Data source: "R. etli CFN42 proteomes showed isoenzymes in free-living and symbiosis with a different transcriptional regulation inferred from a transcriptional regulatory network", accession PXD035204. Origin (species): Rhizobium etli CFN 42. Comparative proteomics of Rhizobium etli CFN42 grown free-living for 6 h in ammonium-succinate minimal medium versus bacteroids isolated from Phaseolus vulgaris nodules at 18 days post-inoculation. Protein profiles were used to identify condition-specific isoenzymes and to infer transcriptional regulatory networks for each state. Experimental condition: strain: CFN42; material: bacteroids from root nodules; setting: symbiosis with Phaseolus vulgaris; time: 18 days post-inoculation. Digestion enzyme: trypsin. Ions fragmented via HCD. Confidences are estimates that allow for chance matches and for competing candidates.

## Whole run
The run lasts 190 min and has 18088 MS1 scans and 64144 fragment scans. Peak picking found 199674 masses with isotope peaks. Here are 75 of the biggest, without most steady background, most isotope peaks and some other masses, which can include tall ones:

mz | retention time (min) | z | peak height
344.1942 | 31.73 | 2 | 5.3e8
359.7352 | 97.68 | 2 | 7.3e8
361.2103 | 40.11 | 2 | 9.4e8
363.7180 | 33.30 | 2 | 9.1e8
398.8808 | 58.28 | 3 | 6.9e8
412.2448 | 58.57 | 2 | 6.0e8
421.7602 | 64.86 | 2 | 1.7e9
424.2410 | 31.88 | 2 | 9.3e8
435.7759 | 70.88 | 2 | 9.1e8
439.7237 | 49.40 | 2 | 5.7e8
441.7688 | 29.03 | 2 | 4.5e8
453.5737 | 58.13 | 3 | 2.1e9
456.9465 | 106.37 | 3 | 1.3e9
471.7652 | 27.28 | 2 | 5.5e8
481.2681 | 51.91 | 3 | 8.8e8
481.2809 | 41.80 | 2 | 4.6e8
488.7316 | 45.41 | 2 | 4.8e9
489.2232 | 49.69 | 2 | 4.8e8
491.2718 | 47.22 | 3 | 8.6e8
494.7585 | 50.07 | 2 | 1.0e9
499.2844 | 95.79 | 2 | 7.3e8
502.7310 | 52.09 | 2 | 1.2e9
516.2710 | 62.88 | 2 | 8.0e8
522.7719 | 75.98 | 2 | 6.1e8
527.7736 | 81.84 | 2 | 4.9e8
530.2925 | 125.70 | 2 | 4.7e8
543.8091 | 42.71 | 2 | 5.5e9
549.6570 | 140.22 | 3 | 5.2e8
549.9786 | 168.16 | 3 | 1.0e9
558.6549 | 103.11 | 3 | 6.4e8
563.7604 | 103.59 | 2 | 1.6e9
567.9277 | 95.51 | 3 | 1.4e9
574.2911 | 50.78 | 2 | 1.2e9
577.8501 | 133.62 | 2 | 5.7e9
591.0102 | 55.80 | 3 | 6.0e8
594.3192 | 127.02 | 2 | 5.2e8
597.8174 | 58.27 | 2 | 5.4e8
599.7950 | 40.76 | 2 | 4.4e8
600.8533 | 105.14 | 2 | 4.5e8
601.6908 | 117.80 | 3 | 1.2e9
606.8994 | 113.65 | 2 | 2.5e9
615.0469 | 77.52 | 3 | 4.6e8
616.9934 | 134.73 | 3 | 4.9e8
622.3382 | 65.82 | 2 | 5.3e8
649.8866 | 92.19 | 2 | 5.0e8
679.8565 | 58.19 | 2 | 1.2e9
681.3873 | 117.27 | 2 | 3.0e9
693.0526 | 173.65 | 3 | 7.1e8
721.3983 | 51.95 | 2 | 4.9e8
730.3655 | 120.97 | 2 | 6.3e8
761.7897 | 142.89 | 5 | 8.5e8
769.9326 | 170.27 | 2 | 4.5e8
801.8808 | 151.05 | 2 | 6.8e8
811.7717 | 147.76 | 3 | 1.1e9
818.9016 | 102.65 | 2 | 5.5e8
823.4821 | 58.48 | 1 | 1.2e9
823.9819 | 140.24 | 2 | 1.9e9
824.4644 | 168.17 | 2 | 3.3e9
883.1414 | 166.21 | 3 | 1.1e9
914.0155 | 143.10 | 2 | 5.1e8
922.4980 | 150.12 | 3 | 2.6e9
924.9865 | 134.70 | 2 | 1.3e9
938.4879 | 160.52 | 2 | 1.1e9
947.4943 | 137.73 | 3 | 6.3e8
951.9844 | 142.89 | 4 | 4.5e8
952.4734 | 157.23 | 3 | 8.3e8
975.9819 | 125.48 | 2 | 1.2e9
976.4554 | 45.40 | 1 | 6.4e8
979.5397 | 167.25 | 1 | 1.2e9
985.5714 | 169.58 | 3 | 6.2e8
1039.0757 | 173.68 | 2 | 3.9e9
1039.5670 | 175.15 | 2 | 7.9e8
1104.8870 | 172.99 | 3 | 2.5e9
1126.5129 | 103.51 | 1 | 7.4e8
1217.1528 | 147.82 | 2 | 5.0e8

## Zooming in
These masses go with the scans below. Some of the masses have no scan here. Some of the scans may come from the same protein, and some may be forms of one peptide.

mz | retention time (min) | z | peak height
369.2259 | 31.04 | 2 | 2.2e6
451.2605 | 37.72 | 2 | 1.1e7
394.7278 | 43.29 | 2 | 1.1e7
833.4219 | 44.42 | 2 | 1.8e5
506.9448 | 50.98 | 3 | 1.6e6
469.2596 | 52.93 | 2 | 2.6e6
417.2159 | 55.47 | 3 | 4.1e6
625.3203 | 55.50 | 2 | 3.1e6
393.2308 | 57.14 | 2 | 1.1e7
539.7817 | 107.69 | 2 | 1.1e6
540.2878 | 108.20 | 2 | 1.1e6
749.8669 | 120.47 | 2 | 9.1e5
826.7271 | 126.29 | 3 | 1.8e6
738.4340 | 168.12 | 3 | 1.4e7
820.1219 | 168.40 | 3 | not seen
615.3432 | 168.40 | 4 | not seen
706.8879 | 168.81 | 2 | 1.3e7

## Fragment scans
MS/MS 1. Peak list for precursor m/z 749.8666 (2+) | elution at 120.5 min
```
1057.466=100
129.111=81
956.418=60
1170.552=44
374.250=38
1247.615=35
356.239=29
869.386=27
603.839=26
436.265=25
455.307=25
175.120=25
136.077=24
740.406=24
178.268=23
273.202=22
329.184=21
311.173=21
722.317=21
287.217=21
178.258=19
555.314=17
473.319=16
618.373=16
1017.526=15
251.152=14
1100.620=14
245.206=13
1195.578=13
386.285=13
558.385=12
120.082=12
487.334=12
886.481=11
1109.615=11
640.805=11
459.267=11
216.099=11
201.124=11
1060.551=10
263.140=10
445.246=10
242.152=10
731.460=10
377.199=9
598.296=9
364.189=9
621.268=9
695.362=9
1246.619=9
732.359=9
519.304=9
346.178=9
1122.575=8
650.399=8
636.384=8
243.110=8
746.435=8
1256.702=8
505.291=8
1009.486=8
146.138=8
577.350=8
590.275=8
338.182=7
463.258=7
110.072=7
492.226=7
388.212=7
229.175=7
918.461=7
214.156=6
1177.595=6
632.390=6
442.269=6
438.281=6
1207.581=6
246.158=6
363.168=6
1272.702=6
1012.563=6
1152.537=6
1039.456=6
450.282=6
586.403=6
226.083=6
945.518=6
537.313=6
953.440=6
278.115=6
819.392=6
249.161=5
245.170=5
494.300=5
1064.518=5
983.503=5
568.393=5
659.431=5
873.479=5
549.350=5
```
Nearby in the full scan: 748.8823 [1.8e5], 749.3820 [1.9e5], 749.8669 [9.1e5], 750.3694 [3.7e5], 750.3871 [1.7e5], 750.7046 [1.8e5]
Possible sequences:
1) LSQLTSFTEDMAR - 99%
Protein: Probable transcriptional regulator protein (RHE_CH02900, Q2K668)
Fragment ions:
y9: 1057.466
y8: 956.418
y10: 1170.552
y7: 869.386
y1: 175.120
b3: 329.184
b3-H2O: 311.173
y6: 722.317
Imm-F: 120.082
y11-H2O++: 640.805
b2: 201.124
y3: 377.199
y5: 621.268
y4: 492.226
b4: 442.269
y2: 246.158
y10-H2O: 1152.537
y9-H2O: 1039.456

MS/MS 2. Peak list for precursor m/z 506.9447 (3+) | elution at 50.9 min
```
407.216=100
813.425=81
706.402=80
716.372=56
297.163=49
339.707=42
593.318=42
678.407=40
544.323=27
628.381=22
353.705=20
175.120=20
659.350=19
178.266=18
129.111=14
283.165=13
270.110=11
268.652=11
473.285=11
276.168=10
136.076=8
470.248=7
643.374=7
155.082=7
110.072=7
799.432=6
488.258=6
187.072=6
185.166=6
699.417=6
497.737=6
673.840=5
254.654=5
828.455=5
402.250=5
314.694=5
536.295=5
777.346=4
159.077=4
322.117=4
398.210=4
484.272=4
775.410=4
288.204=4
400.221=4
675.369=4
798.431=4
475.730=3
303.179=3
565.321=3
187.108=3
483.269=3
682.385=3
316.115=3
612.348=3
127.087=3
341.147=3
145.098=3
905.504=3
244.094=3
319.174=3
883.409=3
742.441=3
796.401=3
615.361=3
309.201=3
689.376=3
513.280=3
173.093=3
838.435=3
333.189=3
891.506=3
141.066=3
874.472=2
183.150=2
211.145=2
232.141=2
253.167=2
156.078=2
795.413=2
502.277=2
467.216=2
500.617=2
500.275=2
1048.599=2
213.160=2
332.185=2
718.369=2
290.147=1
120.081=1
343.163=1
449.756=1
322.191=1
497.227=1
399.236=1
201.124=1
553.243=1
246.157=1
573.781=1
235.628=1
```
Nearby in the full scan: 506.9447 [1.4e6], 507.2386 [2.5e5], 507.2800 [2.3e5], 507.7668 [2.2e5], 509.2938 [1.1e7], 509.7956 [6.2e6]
Possible sequences:
1) IREHGLPGDAANLR - 99%
Protein: Carbamoyl phosphate synthase large chain (carB, Q2K603)
Fragment ions:
y8++: 407.216
y8: 813.425
b6: 706.402
y7: 716.372
b5++: 297.163
b5: 593.318
a6: 678.407
y5: 544.323
b6++: 353.705
y1: 175.120
y6: 659.350
int(PGD): 270.110
b4++: 268.652
y4: 473.285
int(PG): 155.082
Imm-H: 110.072
b9++: 488.258
y3: 402.250
b4: 536.295
y8-H2O++: 398.210
y2: 288.204
a5: 565.321
b2-NH3++: 127.087
int(PGDA): 341.147
int(GDA): 244.094
y8-NH3: 796.401
b6-NH3: 689.376
int(LP-CO): 183.150
int(LP): 211.145
b2-NH3: 253.167
y8-H2O: 795.413
b3: 399.236
Apparently also in the isolation window: GEEAPLVSGR, charge 2, m/z 507.77; its peaks: b2 187.072, y2 232.141, b3 316.115, y3 319.174, y6 628.381, y7 699.417, y8 828.455

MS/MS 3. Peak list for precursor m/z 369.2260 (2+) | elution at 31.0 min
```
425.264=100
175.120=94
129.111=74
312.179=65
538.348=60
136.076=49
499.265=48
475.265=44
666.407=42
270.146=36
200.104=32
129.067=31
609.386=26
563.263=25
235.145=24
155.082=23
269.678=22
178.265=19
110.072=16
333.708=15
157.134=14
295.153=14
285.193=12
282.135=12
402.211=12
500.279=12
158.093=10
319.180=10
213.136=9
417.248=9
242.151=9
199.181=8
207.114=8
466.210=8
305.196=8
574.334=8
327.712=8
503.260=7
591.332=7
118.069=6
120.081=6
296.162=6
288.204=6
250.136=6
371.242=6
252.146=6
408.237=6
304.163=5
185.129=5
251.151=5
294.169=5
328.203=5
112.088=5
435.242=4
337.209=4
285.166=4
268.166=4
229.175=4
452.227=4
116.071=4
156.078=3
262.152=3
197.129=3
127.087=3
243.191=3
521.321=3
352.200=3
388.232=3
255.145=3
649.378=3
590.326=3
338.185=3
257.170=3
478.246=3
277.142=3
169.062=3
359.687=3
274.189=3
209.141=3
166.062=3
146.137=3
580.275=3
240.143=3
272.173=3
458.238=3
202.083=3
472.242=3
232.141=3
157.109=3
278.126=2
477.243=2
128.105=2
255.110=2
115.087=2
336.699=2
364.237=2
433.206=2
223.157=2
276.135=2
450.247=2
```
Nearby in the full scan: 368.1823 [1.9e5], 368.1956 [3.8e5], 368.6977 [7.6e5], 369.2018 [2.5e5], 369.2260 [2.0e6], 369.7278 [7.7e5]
Possible sequences:
1) AGALIHR - 99%
Protein: Competence-damage associated protein (cinA2, Q2K8V6)
Fragment ions:
y3: 425.264
y1: 175.120
y2: 312.179
y4: 538.348
y6: 666.407
b3: 200.104
b2: 129.067
y5: 609.386
y4++: 269.678
Imm-H: 110.072
y6++: 333.708
int(AL-CO): 157.134
y2-NH3: 295.153
y1-NH3: 158.093
int(GAL): 242.151
y5++: 305.196
y3-NH3: 408.237
int(AL): 185.129
int(IH): 251.151
y2-H2O: 294.169
Imm-R-NH3: 112.088
y4-NH3: 521.321
y6-NH3: 649.378
y1-H2O: 157.109
int(LIH): 364.237
int(IH-CO): 223.157

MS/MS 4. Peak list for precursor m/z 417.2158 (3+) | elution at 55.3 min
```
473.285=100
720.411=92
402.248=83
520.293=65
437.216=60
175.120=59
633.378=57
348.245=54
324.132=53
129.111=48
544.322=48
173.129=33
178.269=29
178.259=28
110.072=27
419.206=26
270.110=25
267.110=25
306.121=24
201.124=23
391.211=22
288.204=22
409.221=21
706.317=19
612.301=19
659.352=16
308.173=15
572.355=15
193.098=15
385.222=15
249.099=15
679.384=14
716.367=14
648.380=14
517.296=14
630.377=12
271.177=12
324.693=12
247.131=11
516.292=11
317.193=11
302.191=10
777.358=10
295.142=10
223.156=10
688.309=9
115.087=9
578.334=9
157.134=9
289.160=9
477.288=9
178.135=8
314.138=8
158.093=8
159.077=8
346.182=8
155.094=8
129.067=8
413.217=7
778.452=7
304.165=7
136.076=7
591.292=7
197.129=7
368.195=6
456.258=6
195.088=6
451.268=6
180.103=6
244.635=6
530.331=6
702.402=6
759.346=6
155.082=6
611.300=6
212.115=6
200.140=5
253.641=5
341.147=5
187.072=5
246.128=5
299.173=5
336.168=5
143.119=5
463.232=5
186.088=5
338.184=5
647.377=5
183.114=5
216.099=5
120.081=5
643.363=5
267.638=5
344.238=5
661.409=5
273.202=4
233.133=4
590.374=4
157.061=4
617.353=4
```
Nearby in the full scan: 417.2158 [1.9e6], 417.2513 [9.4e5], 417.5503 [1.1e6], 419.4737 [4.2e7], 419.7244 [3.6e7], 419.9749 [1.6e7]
Relative to scan 2, this peptide measures about 269.19 Da lighter. Shared peaks include that scan's y1, y2, y3, y4, y5, y6 and y7. Shifted by that mass: scan 2's b4 to 267.110 (b2 here), b5 to 324.132 (b3 here), b6 to 437.216 (b4 here).
Possible sequences:
1) EHGLPGDAANLR - 99%
Protein: Carbamoyl phosphate synthase large chain (carB, Q2K603)
Fragment ions:
y4: 473.285
y3: 402.248
b4: 437.216
y1: 175.120
b3: 324.132
y5: 544.322
Imm-H: 110.072
b4-H2O: 419.206
int(PGD): 270.110
b2: 267.110
b3-H2O: 306.121
y2: 288.204
a4: 409.221
b7: 706.317
y6: 659.352
int(HGL): 308.173
y3-NH3: 385.222
b2-H2O: 249.099
y7: 716.367
y2-NH3: 271.177
b8: 777.358
b7-H2O: 688.309
y1-NH3: 158.093
int(DA-CO): 159.077
b6: 591.292
y4-NH3: 456.258
int(HG): 195.088
b8-H2O: 759.346
int(PG): 155.082
int(PGDA): 341.147
int(DA): 187.072
int(ANL): 299.173
int(AN): 186.088
b5++: 267.638

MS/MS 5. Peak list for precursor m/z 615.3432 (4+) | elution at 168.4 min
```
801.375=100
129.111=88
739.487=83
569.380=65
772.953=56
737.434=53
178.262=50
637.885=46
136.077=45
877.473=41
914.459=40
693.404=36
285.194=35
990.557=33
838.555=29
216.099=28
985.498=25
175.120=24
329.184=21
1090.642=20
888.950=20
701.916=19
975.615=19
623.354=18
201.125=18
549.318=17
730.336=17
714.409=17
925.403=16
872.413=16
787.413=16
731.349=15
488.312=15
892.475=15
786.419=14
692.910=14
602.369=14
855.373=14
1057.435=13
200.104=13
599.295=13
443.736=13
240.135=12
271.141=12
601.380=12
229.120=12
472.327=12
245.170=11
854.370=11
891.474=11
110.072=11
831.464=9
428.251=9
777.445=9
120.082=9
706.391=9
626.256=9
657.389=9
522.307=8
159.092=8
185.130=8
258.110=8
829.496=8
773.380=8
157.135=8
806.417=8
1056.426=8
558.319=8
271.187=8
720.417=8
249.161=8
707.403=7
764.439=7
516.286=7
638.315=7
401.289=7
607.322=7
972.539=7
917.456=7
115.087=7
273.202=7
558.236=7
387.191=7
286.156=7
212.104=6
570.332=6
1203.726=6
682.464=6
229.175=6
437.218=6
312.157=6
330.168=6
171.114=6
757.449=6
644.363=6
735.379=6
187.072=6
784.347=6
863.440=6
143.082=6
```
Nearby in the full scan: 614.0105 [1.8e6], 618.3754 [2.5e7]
Possible sequences:
1) YLNHAMAIAAQALDHVGLPAIIR - 99%
Protein: Carbamoyl phosphate synthase large chain (carB, Q2K603)
Fragment ions:
b7: 801.375
y7: 739.487
y5: 569.380
y15++: 772.953
y14++: 737.434
y12++: 637.885
Imm-Y: 136.077
b8: 914.459
y13-NH3++: 693.404
y5++: 285.194
y8: 838.555
b9: 985.498
y1: 175.120
y10: 1090.642
b17++: 888.950
y13++: 701.916
y9: 975.615
int(LD-CO): 201.125
b6: 730.336
y9++: 488.312
y13-H2O++: 692.910
y11++: 602.369
int(AQ): 200.104
b5: 599.295
int(AAQ): 271.141
int(LD): 229.120
y4: 472.327
Imm-H: 110.072
int(AI): 185.130
y16++: 829.496
a7: 773.380
int(AI-CO): 157.135
a2: 249.161
y15-NH3++: 764.439
y3: 401.289
int(AA-CO): 115.087
y11: 1203.726
y6: 682.464
int(ALDH): 437.218
int(GL): 171.114
b7-NH3: 784.347
int(AA): 143.082

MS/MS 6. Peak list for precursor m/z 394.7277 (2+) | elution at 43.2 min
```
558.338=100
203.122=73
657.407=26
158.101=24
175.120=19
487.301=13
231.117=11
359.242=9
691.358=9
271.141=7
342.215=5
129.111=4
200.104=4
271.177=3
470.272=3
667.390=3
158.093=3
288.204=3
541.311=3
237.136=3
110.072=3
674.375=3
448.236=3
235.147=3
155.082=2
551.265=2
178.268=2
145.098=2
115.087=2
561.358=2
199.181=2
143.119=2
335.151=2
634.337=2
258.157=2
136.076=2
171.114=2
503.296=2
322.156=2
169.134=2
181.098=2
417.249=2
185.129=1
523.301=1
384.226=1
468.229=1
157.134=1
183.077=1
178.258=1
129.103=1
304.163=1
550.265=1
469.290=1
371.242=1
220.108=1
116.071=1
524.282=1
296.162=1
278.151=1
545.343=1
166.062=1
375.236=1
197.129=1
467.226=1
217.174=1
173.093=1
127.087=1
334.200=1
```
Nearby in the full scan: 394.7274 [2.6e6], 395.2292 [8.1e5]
Possible sequences:
1) MVAQALR - 99%
Protein: Carbamoyl phosphate synthase large chain (carB, Q2K603)
Fragment ions:
y5: 558.338
a2: 203.122
y6: 657.407
y1: 175.120
y4: 487.301
b2: 231.117
y3: 359.242
int(AQA): 271.141
y3-NH3: 342.215
int(AQ): 200.104
y2-NH3: 271.177
y4-NH3: 470.272
y1-NH3: 158.093
y2: 288.204
y5-NH3: 541.311
int(VA-CO): 143.119
int(VA): 171.114
int(AL): 185.129
int(AQAL): 384.226
int(AL-CO): 157.134
y4-H2O: 469.290

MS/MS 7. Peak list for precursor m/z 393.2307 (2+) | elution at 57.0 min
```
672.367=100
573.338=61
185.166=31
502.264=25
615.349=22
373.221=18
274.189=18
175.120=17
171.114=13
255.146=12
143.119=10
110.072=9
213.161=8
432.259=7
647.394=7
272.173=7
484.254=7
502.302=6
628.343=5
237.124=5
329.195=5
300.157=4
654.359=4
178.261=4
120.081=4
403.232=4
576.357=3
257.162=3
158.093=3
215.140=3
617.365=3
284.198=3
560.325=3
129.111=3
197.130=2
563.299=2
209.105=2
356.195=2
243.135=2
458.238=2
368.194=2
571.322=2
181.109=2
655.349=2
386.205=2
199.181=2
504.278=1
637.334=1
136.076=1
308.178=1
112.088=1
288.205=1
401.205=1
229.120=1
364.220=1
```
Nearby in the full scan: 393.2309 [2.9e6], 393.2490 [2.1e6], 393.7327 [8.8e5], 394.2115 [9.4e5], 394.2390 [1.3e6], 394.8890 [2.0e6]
Possible sequences:
1) IGLETPR - 99%
Protein: Carbamoyl phosphate synthase large chain (carB, Q2K603)
Fragment ions:
y6: 672.367
y4: 502.264
y5: 615.349
y3: 373.221
y1: 175.120
b2: 171.114
y2-NH3: 255.146
a2: 143.119
y2: 272.173
y4-H2O: 484.254
int(GLE): 300.157
y6-H2O: 654.359
y1-NH3: 158.093
int(LE-CO): 215.140
b3: 284.198
y3-NH3: 356.195
int(LE): 243.135
y6-NH3: 655.349
y5++: 308.178
Imm-R-NH3: 112.088
int(GLET): 401.205

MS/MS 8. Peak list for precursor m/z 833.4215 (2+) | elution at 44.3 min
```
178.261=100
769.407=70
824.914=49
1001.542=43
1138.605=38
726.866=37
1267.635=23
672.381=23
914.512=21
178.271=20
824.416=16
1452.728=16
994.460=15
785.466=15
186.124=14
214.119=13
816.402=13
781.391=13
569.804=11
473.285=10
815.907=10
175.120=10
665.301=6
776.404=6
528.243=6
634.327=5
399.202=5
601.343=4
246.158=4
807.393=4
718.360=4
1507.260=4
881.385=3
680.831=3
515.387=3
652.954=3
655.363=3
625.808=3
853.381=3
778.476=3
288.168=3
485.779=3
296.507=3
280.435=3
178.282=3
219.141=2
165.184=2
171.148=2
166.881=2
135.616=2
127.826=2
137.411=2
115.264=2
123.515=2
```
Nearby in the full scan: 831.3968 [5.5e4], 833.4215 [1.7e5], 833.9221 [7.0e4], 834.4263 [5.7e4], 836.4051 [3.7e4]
Possible sequences:
1) NVGQEHSEIAQGAVAR - 99%
Protein: Probable transcriptional regulator protein, GntR family (RHE_CH02297, Q2K7V9)
Fragment ions:
parent-NH3++: 824.914
y10: 1001.542
y11: 1138.605
y14++: 726.866
y12: 1267.635
y7: 672.381
y9: 914.512
parent-H2O++: 824.416
y14: 1452.728
b9: 994.460
y8: 785.466
a2: 186.124
b2: 214.119
y11++: 569.804
y5: 473.285
y1: 175.120
b6: 665.301
y15++: 776.404
b5: 528.243
y12++: 634.327
b4: 399.202
y6: 601.343
y2: 246.158
y14-NH3++: 718.360
b8: 881.385
y7-NH3: 655.363
y12-NH3++: 625.808
a8: 853.381

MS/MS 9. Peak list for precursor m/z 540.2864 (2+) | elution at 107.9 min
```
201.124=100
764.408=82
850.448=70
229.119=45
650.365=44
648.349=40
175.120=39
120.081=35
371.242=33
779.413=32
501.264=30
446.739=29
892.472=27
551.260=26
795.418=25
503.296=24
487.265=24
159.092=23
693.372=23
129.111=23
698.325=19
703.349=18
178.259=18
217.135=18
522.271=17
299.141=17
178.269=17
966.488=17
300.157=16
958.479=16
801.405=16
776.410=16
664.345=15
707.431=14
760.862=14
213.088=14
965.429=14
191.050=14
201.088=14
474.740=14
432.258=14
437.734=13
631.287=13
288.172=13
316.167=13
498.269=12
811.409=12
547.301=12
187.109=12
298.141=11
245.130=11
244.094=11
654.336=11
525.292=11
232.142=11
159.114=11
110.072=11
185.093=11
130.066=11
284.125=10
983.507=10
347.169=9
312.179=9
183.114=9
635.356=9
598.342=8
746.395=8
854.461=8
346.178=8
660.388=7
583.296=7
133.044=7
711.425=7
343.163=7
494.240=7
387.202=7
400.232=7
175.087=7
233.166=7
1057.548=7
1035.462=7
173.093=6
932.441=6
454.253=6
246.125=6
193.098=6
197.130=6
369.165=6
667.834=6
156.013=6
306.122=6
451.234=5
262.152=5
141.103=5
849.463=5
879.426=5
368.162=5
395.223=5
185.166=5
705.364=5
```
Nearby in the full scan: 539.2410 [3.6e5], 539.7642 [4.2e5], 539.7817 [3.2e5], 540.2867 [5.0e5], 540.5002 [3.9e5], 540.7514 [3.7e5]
Possible sequences:
1) DIAEFAAVSR at M+1 - 90%
Protein: Probable transcriptional regulator protein (RHE_CH02900, Q2K668)
Fragment ions:
a2: 201.124
y8: 850.448
b2: 229.119
y6: 650.365
y1: 175.120
Imm-F: 120.081
y7: 779.413
y5: 503.296
b3: 300.157
y4: 432.258
y2: 262.152

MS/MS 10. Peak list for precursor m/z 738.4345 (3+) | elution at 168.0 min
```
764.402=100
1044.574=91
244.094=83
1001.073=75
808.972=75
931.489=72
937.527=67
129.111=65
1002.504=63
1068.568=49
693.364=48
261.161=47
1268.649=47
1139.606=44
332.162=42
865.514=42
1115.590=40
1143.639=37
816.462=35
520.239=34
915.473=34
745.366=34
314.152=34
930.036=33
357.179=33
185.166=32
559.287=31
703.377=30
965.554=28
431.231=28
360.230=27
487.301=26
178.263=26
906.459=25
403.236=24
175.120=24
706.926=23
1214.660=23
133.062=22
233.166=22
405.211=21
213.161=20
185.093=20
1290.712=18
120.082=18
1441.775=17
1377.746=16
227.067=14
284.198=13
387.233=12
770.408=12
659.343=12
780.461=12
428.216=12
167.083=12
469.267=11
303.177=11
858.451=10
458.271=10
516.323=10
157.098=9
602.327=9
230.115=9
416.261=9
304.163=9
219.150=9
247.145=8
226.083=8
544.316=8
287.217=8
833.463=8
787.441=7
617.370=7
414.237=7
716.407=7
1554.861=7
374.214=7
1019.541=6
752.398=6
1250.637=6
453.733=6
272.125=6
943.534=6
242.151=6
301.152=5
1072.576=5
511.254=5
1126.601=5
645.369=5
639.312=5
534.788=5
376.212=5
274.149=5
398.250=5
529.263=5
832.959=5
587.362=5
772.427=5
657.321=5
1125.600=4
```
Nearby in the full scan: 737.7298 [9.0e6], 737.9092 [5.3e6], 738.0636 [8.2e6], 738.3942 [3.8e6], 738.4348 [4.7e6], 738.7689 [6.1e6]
Possible sequences:
1) LVAAEIGFPLVVRPSYVLGGR - 90%
Protein: Carbamoyl phosphate synthase large chain (carB, Q2K603)
Fragment ions:
y19++: 1001.073
y15++: 808.972
y16++: 865.514
y17++: 930.036
a2: 185.166
y18++: 965.554
y1: 175.120
y13++: 706.926
b2: 213.161
Imm-F: 120.082
b3: 284.198
y14++: 780.461
y7++: 376.212

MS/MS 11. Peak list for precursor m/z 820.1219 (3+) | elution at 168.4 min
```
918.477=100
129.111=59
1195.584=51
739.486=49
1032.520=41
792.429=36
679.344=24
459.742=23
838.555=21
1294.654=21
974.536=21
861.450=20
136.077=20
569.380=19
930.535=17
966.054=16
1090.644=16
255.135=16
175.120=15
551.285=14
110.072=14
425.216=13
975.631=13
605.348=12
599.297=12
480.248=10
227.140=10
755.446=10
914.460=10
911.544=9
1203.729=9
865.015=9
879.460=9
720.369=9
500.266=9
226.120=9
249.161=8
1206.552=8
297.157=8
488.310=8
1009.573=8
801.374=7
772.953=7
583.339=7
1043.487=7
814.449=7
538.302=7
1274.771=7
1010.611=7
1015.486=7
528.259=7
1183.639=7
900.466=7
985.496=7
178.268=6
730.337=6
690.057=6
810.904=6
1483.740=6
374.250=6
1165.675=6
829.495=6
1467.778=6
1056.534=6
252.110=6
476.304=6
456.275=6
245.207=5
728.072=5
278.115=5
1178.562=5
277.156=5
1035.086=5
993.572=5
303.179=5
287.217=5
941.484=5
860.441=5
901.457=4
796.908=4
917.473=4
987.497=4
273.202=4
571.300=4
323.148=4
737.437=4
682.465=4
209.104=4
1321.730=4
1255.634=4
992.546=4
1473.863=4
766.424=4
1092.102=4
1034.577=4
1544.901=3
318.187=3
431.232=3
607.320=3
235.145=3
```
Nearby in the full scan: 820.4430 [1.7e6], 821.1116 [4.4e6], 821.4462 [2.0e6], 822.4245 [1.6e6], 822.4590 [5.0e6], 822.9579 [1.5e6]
The same neutral mass as scan 5, at another charge and at about the same time. Recurring here: scan 5's y7, y8, y9++, y10, y11, y14++, y15++ and y16++.
Possible sequences:
1) YLNHAMAIAAQALDHVGLPAIIR - 99%
Protein: Carbamoyl phosphate synthase large chain (carB, Q2K603)
Fragment ions:
y7: 739.486
y8: 838.555
Imm-Y: 136.077
y5: 569.380
y18++: 930.535
y19++: 966.054
y10: 1090.644
y1: 175.120
Imm-H: 110.072
b5: 599.297
b8: 914.460
y11: 1203.729
y17++: 865.015
a4: 500.266
a2: 249.161
y9++: 488.310
b7: 801.374
y15++: 772.953
parent-NH3+++: 814.449
y12: 1274.771
b4: 528.259
b9: 985.496
b6: 730.337
y20+++: 690.057
b15++: 810.904
b14: 1483.740
y16++: 829.495
b10: 1056.534
y21+++: 728.072
b2: 277.156
y20++ isotope: 1035.086
b16++: 860.441
a5: 571.300
int(NHA): 323.148
y14++: 737.437
y6: 682.465
b12: 1255.634
y14: 1473.863
y20++: 1034.577
y15: 1544.901

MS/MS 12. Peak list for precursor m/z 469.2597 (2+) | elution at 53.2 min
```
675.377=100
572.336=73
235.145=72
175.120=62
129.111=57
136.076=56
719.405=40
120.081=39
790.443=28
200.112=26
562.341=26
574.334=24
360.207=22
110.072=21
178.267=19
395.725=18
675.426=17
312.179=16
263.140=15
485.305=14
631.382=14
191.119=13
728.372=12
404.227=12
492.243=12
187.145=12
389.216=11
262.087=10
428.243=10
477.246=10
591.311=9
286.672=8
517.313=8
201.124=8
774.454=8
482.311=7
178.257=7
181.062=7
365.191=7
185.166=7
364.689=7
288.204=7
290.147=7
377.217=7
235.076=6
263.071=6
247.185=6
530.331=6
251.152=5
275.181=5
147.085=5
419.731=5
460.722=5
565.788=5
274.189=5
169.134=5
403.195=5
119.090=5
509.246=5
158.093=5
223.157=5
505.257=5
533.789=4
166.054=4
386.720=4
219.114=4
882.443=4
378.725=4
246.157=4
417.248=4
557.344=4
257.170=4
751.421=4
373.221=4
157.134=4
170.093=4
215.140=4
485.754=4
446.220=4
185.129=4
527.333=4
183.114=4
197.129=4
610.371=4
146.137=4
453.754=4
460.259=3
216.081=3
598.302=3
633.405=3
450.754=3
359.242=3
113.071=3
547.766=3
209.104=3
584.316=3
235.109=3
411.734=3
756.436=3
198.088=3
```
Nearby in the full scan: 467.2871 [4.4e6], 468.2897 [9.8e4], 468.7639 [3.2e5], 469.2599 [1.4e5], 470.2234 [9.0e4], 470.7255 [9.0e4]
Possible sequences:
1) YVTGLSAAR - 99%
Protein: Inner membrane protein YedI (NXC12_CH02657, A0AAN1BHT8)
Fragment ions:
y7: 675.377
a2: 235.145
y1: 175.120
Imm-Y: 136.076
y6: 574.334
b2: 263.140
y4: 404.227
y5: 517.313
y8: 774.454
b4-H2O: 403.195
y1-NH3: 158.093
y8-H2O++: 378.725
y2: 246.157
parent-H2O++: 460.259
y8-H2O: 756.436

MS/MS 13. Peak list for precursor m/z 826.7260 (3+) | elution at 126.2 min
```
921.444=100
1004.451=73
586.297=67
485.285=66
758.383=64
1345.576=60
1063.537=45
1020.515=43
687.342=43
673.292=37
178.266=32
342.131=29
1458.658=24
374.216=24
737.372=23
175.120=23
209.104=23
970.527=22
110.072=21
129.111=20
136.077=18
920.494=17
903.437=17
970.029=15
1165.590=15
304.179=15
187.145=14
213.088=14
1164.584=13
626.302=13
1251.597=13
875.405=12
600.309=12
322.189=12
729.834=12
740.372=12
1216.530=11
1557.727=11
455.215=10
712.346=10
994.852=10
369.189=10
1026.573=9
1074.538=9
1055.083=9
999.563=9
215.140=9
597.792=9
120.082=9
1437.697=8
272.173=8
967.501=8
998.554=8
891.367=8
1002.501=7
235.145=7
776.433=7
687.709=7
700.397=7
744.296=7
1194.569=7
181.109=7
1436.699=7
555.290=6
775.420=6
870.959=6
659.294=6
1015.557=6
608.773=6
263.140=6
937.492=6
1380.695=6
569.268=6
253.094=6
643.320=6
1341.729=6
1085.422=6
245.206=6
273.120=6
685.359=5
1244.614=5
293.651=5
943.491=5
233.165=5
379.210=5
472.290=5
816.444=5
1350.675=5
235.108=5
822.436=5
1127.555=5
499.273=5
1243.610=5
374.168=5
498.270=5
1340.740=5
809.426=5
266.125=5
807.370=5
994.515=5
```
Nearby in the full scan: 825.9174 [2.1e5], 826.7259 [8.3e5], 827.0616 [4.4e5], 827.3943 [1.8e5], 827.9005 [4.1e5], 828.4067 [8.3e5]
Possible sequences:
1) LFGEHQYEPDEIVYATPDQAR - 99%
Protein: Probable sugar ABC transporter, ATP-binding protein (RHE_CH02894, Q2K674)
Fragment ions:
y8: 921.444
b8: 1004.451
y5: 586.297
y7: 758.383
b11: 1345.576
y9: 1020.515
y6: 687.342
b11++: 673.292
int(EPD): 342.131
b12: 1458.658
y3: 374.216
y1: 175.120
Imm-H: 110.072
Imm-Y: 136.077
y8-H2O: 903.437
int(PD): 213.088
b7: 875.405
b12++: 729.834
y7-H2O: 740.372
b10: 1216.530
b13: 1557.727
int(PDEI): 455.215
b6: 712.346
Imm-F: 120.082
y9-H2O: 1002.501
int(VY-CO): 235.145
b10++: 608.773
int(VY): 263.140
y5-NH3: 569.268
y5++: 293.651
a2: 233.165
int(YA): 235.108
int(HQ): 266.125

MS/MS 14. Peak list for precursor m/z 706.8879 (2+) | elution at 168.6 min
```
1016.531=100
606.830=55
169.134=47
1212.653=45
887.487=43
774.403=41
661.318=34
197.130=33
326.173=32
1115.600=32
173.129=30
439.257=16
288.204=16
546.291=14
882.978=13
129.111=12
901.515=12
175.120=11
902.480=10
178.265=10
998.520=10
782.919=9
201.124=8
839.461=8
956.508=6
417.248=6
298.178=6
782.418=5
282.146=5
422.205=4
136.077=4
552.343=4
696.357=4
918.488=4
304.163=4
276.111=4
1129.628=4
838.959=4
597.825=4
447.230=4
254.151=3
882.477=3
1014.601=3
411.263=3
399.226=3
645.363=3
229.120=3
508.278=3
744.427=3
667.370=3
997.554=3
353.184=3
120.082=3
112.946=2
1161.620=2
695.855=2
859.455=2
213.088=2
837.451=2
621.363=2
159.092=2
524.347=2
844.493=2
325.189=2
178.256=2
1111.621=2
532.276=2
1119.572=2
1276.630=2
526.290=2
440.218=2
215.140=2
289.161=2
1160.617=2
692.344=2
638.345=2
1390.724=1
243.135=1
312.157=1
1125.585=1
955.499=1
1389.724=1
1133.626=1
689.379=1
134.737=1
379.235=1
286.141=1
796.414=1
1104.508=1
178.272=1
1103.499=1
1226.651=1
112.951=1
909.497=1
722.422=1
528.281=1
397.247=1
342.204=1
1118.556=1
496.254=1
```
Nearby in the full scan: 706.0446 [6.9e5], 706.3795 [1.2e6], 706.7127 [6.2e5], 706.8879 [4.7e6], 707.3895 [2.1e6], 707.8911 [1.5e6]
Possible sequences:
1) SLPVELLDELER - 99%
Protein: Carbamoyl phosphate synthase large chain (carB, Q2K603)
Fragment ions:
y8: 1016.531
y10++: 606.830
int(PV-CO): 169.134
y10: 1212.653
y7: 887.487
y6: 774.403
y5: 661.318
int(PV): 197.130
int(PVE): 326.173
y9: 1115.600
a2: 173.129
int(LPVE): 439.257
y4: 546.291
y1: 175.120
y8-H2O: 998.520
b2: 201.124
y3: 417.248
b3: 298.178
int(PVELL): 552.343
y2: 304.163
y10-H2O++: 597.825
int(VE): 229.120
b5-H2O: 508.278
int(PVELLD): 667.370
b6-H2O: 621.363
b5: 526.290
int(EL-CO): 215.140
int(EL): 243.135
b4-H2O: 379.235
y4-H2O: 528.281
b4: 397.247
int(VEL): 342.204

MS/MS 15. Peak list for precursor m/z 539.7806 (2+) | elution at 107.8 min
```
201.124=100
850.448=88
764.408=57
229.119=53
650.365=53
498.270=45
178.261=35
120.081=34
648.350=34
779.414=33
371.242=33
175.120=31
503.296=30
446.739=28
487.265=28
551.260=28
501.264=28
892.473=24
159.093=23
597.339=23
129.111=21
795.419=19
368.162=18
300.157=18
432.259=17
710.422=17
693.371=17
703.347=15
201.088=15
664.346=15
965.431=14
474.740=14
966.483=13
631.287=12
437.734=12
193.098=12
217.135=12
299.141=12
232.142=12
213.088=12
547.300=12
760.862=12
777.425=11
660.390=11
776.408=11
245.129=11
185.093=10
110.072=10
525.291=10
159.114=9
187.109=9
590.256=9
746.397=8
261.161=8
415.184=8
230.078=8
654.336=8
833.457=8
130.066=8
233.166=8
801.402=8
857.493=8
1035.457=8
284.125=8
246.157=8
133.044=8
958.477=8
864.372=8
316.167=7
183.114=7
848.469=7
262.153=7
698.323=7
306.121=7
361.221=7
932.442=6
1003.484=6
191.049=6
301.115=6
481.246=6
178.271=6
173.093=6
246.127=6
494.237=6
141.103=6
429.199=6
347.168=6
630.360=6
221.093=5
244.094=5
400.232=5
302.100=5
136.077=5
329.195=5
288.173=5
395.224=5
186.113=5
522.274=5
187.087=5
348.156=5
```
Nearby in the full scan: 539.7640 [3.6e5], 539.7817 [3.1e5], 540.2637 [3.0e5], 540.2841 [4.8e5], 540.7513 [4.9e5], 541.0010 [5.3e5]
Possible sequences:
1) DIAEFAAVSR - 99%
Protein: Probable transcriptional regulator protein (RHE_CH02900, Q2K668)
Fragment ions:
a2: 201.124
y8: 850.448
b2: 229.119
y6: 650.365
Imm-F: 120.081
y7: 779.414
y1: 175.120
y5: 503.296
b3: 300.157
y4: 432.259
y2: 262.153
y3: 361.221
b4: 429.199
int(AEF): 348.156
Apparently also in the isolation window: ATHTNTSWEQAMFEAAAHR, charge 4, m/z 540.50; its peaks: b2 173.093, y5 525.291, y6 654.336, y7 801.402, y8 932.442, y9 1003.484

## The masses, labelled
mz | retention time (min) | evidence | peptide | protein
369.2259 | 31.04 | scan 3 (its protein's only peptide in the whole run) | AGALIHR | cinA2 (rests on one peptide)
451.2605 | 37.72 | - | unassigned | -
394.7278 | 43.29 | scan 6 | MVAQALR | carB
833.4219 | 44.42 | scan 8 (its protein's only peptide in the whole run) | NVGQEHSEIAQGAVAR | Probable transcriptional regulator protein, GntR family (Q2K7V9) (rests on one peptide)
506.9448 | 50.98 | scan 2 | IREHGLPGDAANLR | carB
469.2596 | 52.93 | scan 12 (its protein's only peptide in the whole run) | YVTGLSAAR | Inner membrane protein YedI (A0AAN1BHT8) (rests on one peptide)
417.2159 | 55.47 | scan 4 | EHGLPGDAANLR | carB
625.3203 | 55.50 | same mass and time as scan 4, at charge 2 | EHGLPGDAANLR | carB
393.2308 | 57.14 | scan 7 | IGLETPR | carB
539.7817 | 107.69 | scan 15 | DIAEFAAVSR | Probable transcriptional regulator protein (Q2K668)
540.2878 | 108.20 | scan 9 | DIAEFAAVSR at M+1 | Probable transcriptional regulator protein (Q2K668)
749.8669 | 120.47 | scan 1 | LSQLTSFTEDMAR | Probable transcriptional regulator protein (Q2K668)
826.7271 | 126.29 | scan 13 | LFGEHQYEPDEIVYATPDQAR | Probable sugar ABC transporter, ATP-binding protein (Q2K674)
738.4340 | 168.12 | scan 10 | LVAAEIGFPLVVRPSYVLGGR | carB
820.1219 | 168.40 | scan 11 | YLNHAMAIAAQALDHVGLPAIIR | carB
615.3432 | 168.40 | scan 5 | YLNHAMAIAAQALDHVGLPAIIR | carB
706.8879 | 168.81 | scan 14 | SLPVELLDELER | carB

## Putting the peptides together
- Scans 1, 9 and 15: 2 peptides of Probable transcriptional regulator protein (RHE_CH02900, Q2K668). These scans cover residues 50-59 and 96-108 of its 252 residues.
- Scans 2, 4, 5, 6, 7, 10, 11 and 14: 7 peptides of Carbamoyl phosphate synthase large chain (carB, Q2K603). These scans cover residues 139-145, 200-222, 494-500, 532-545, 767-787 and 885-896 of its 1162 residues.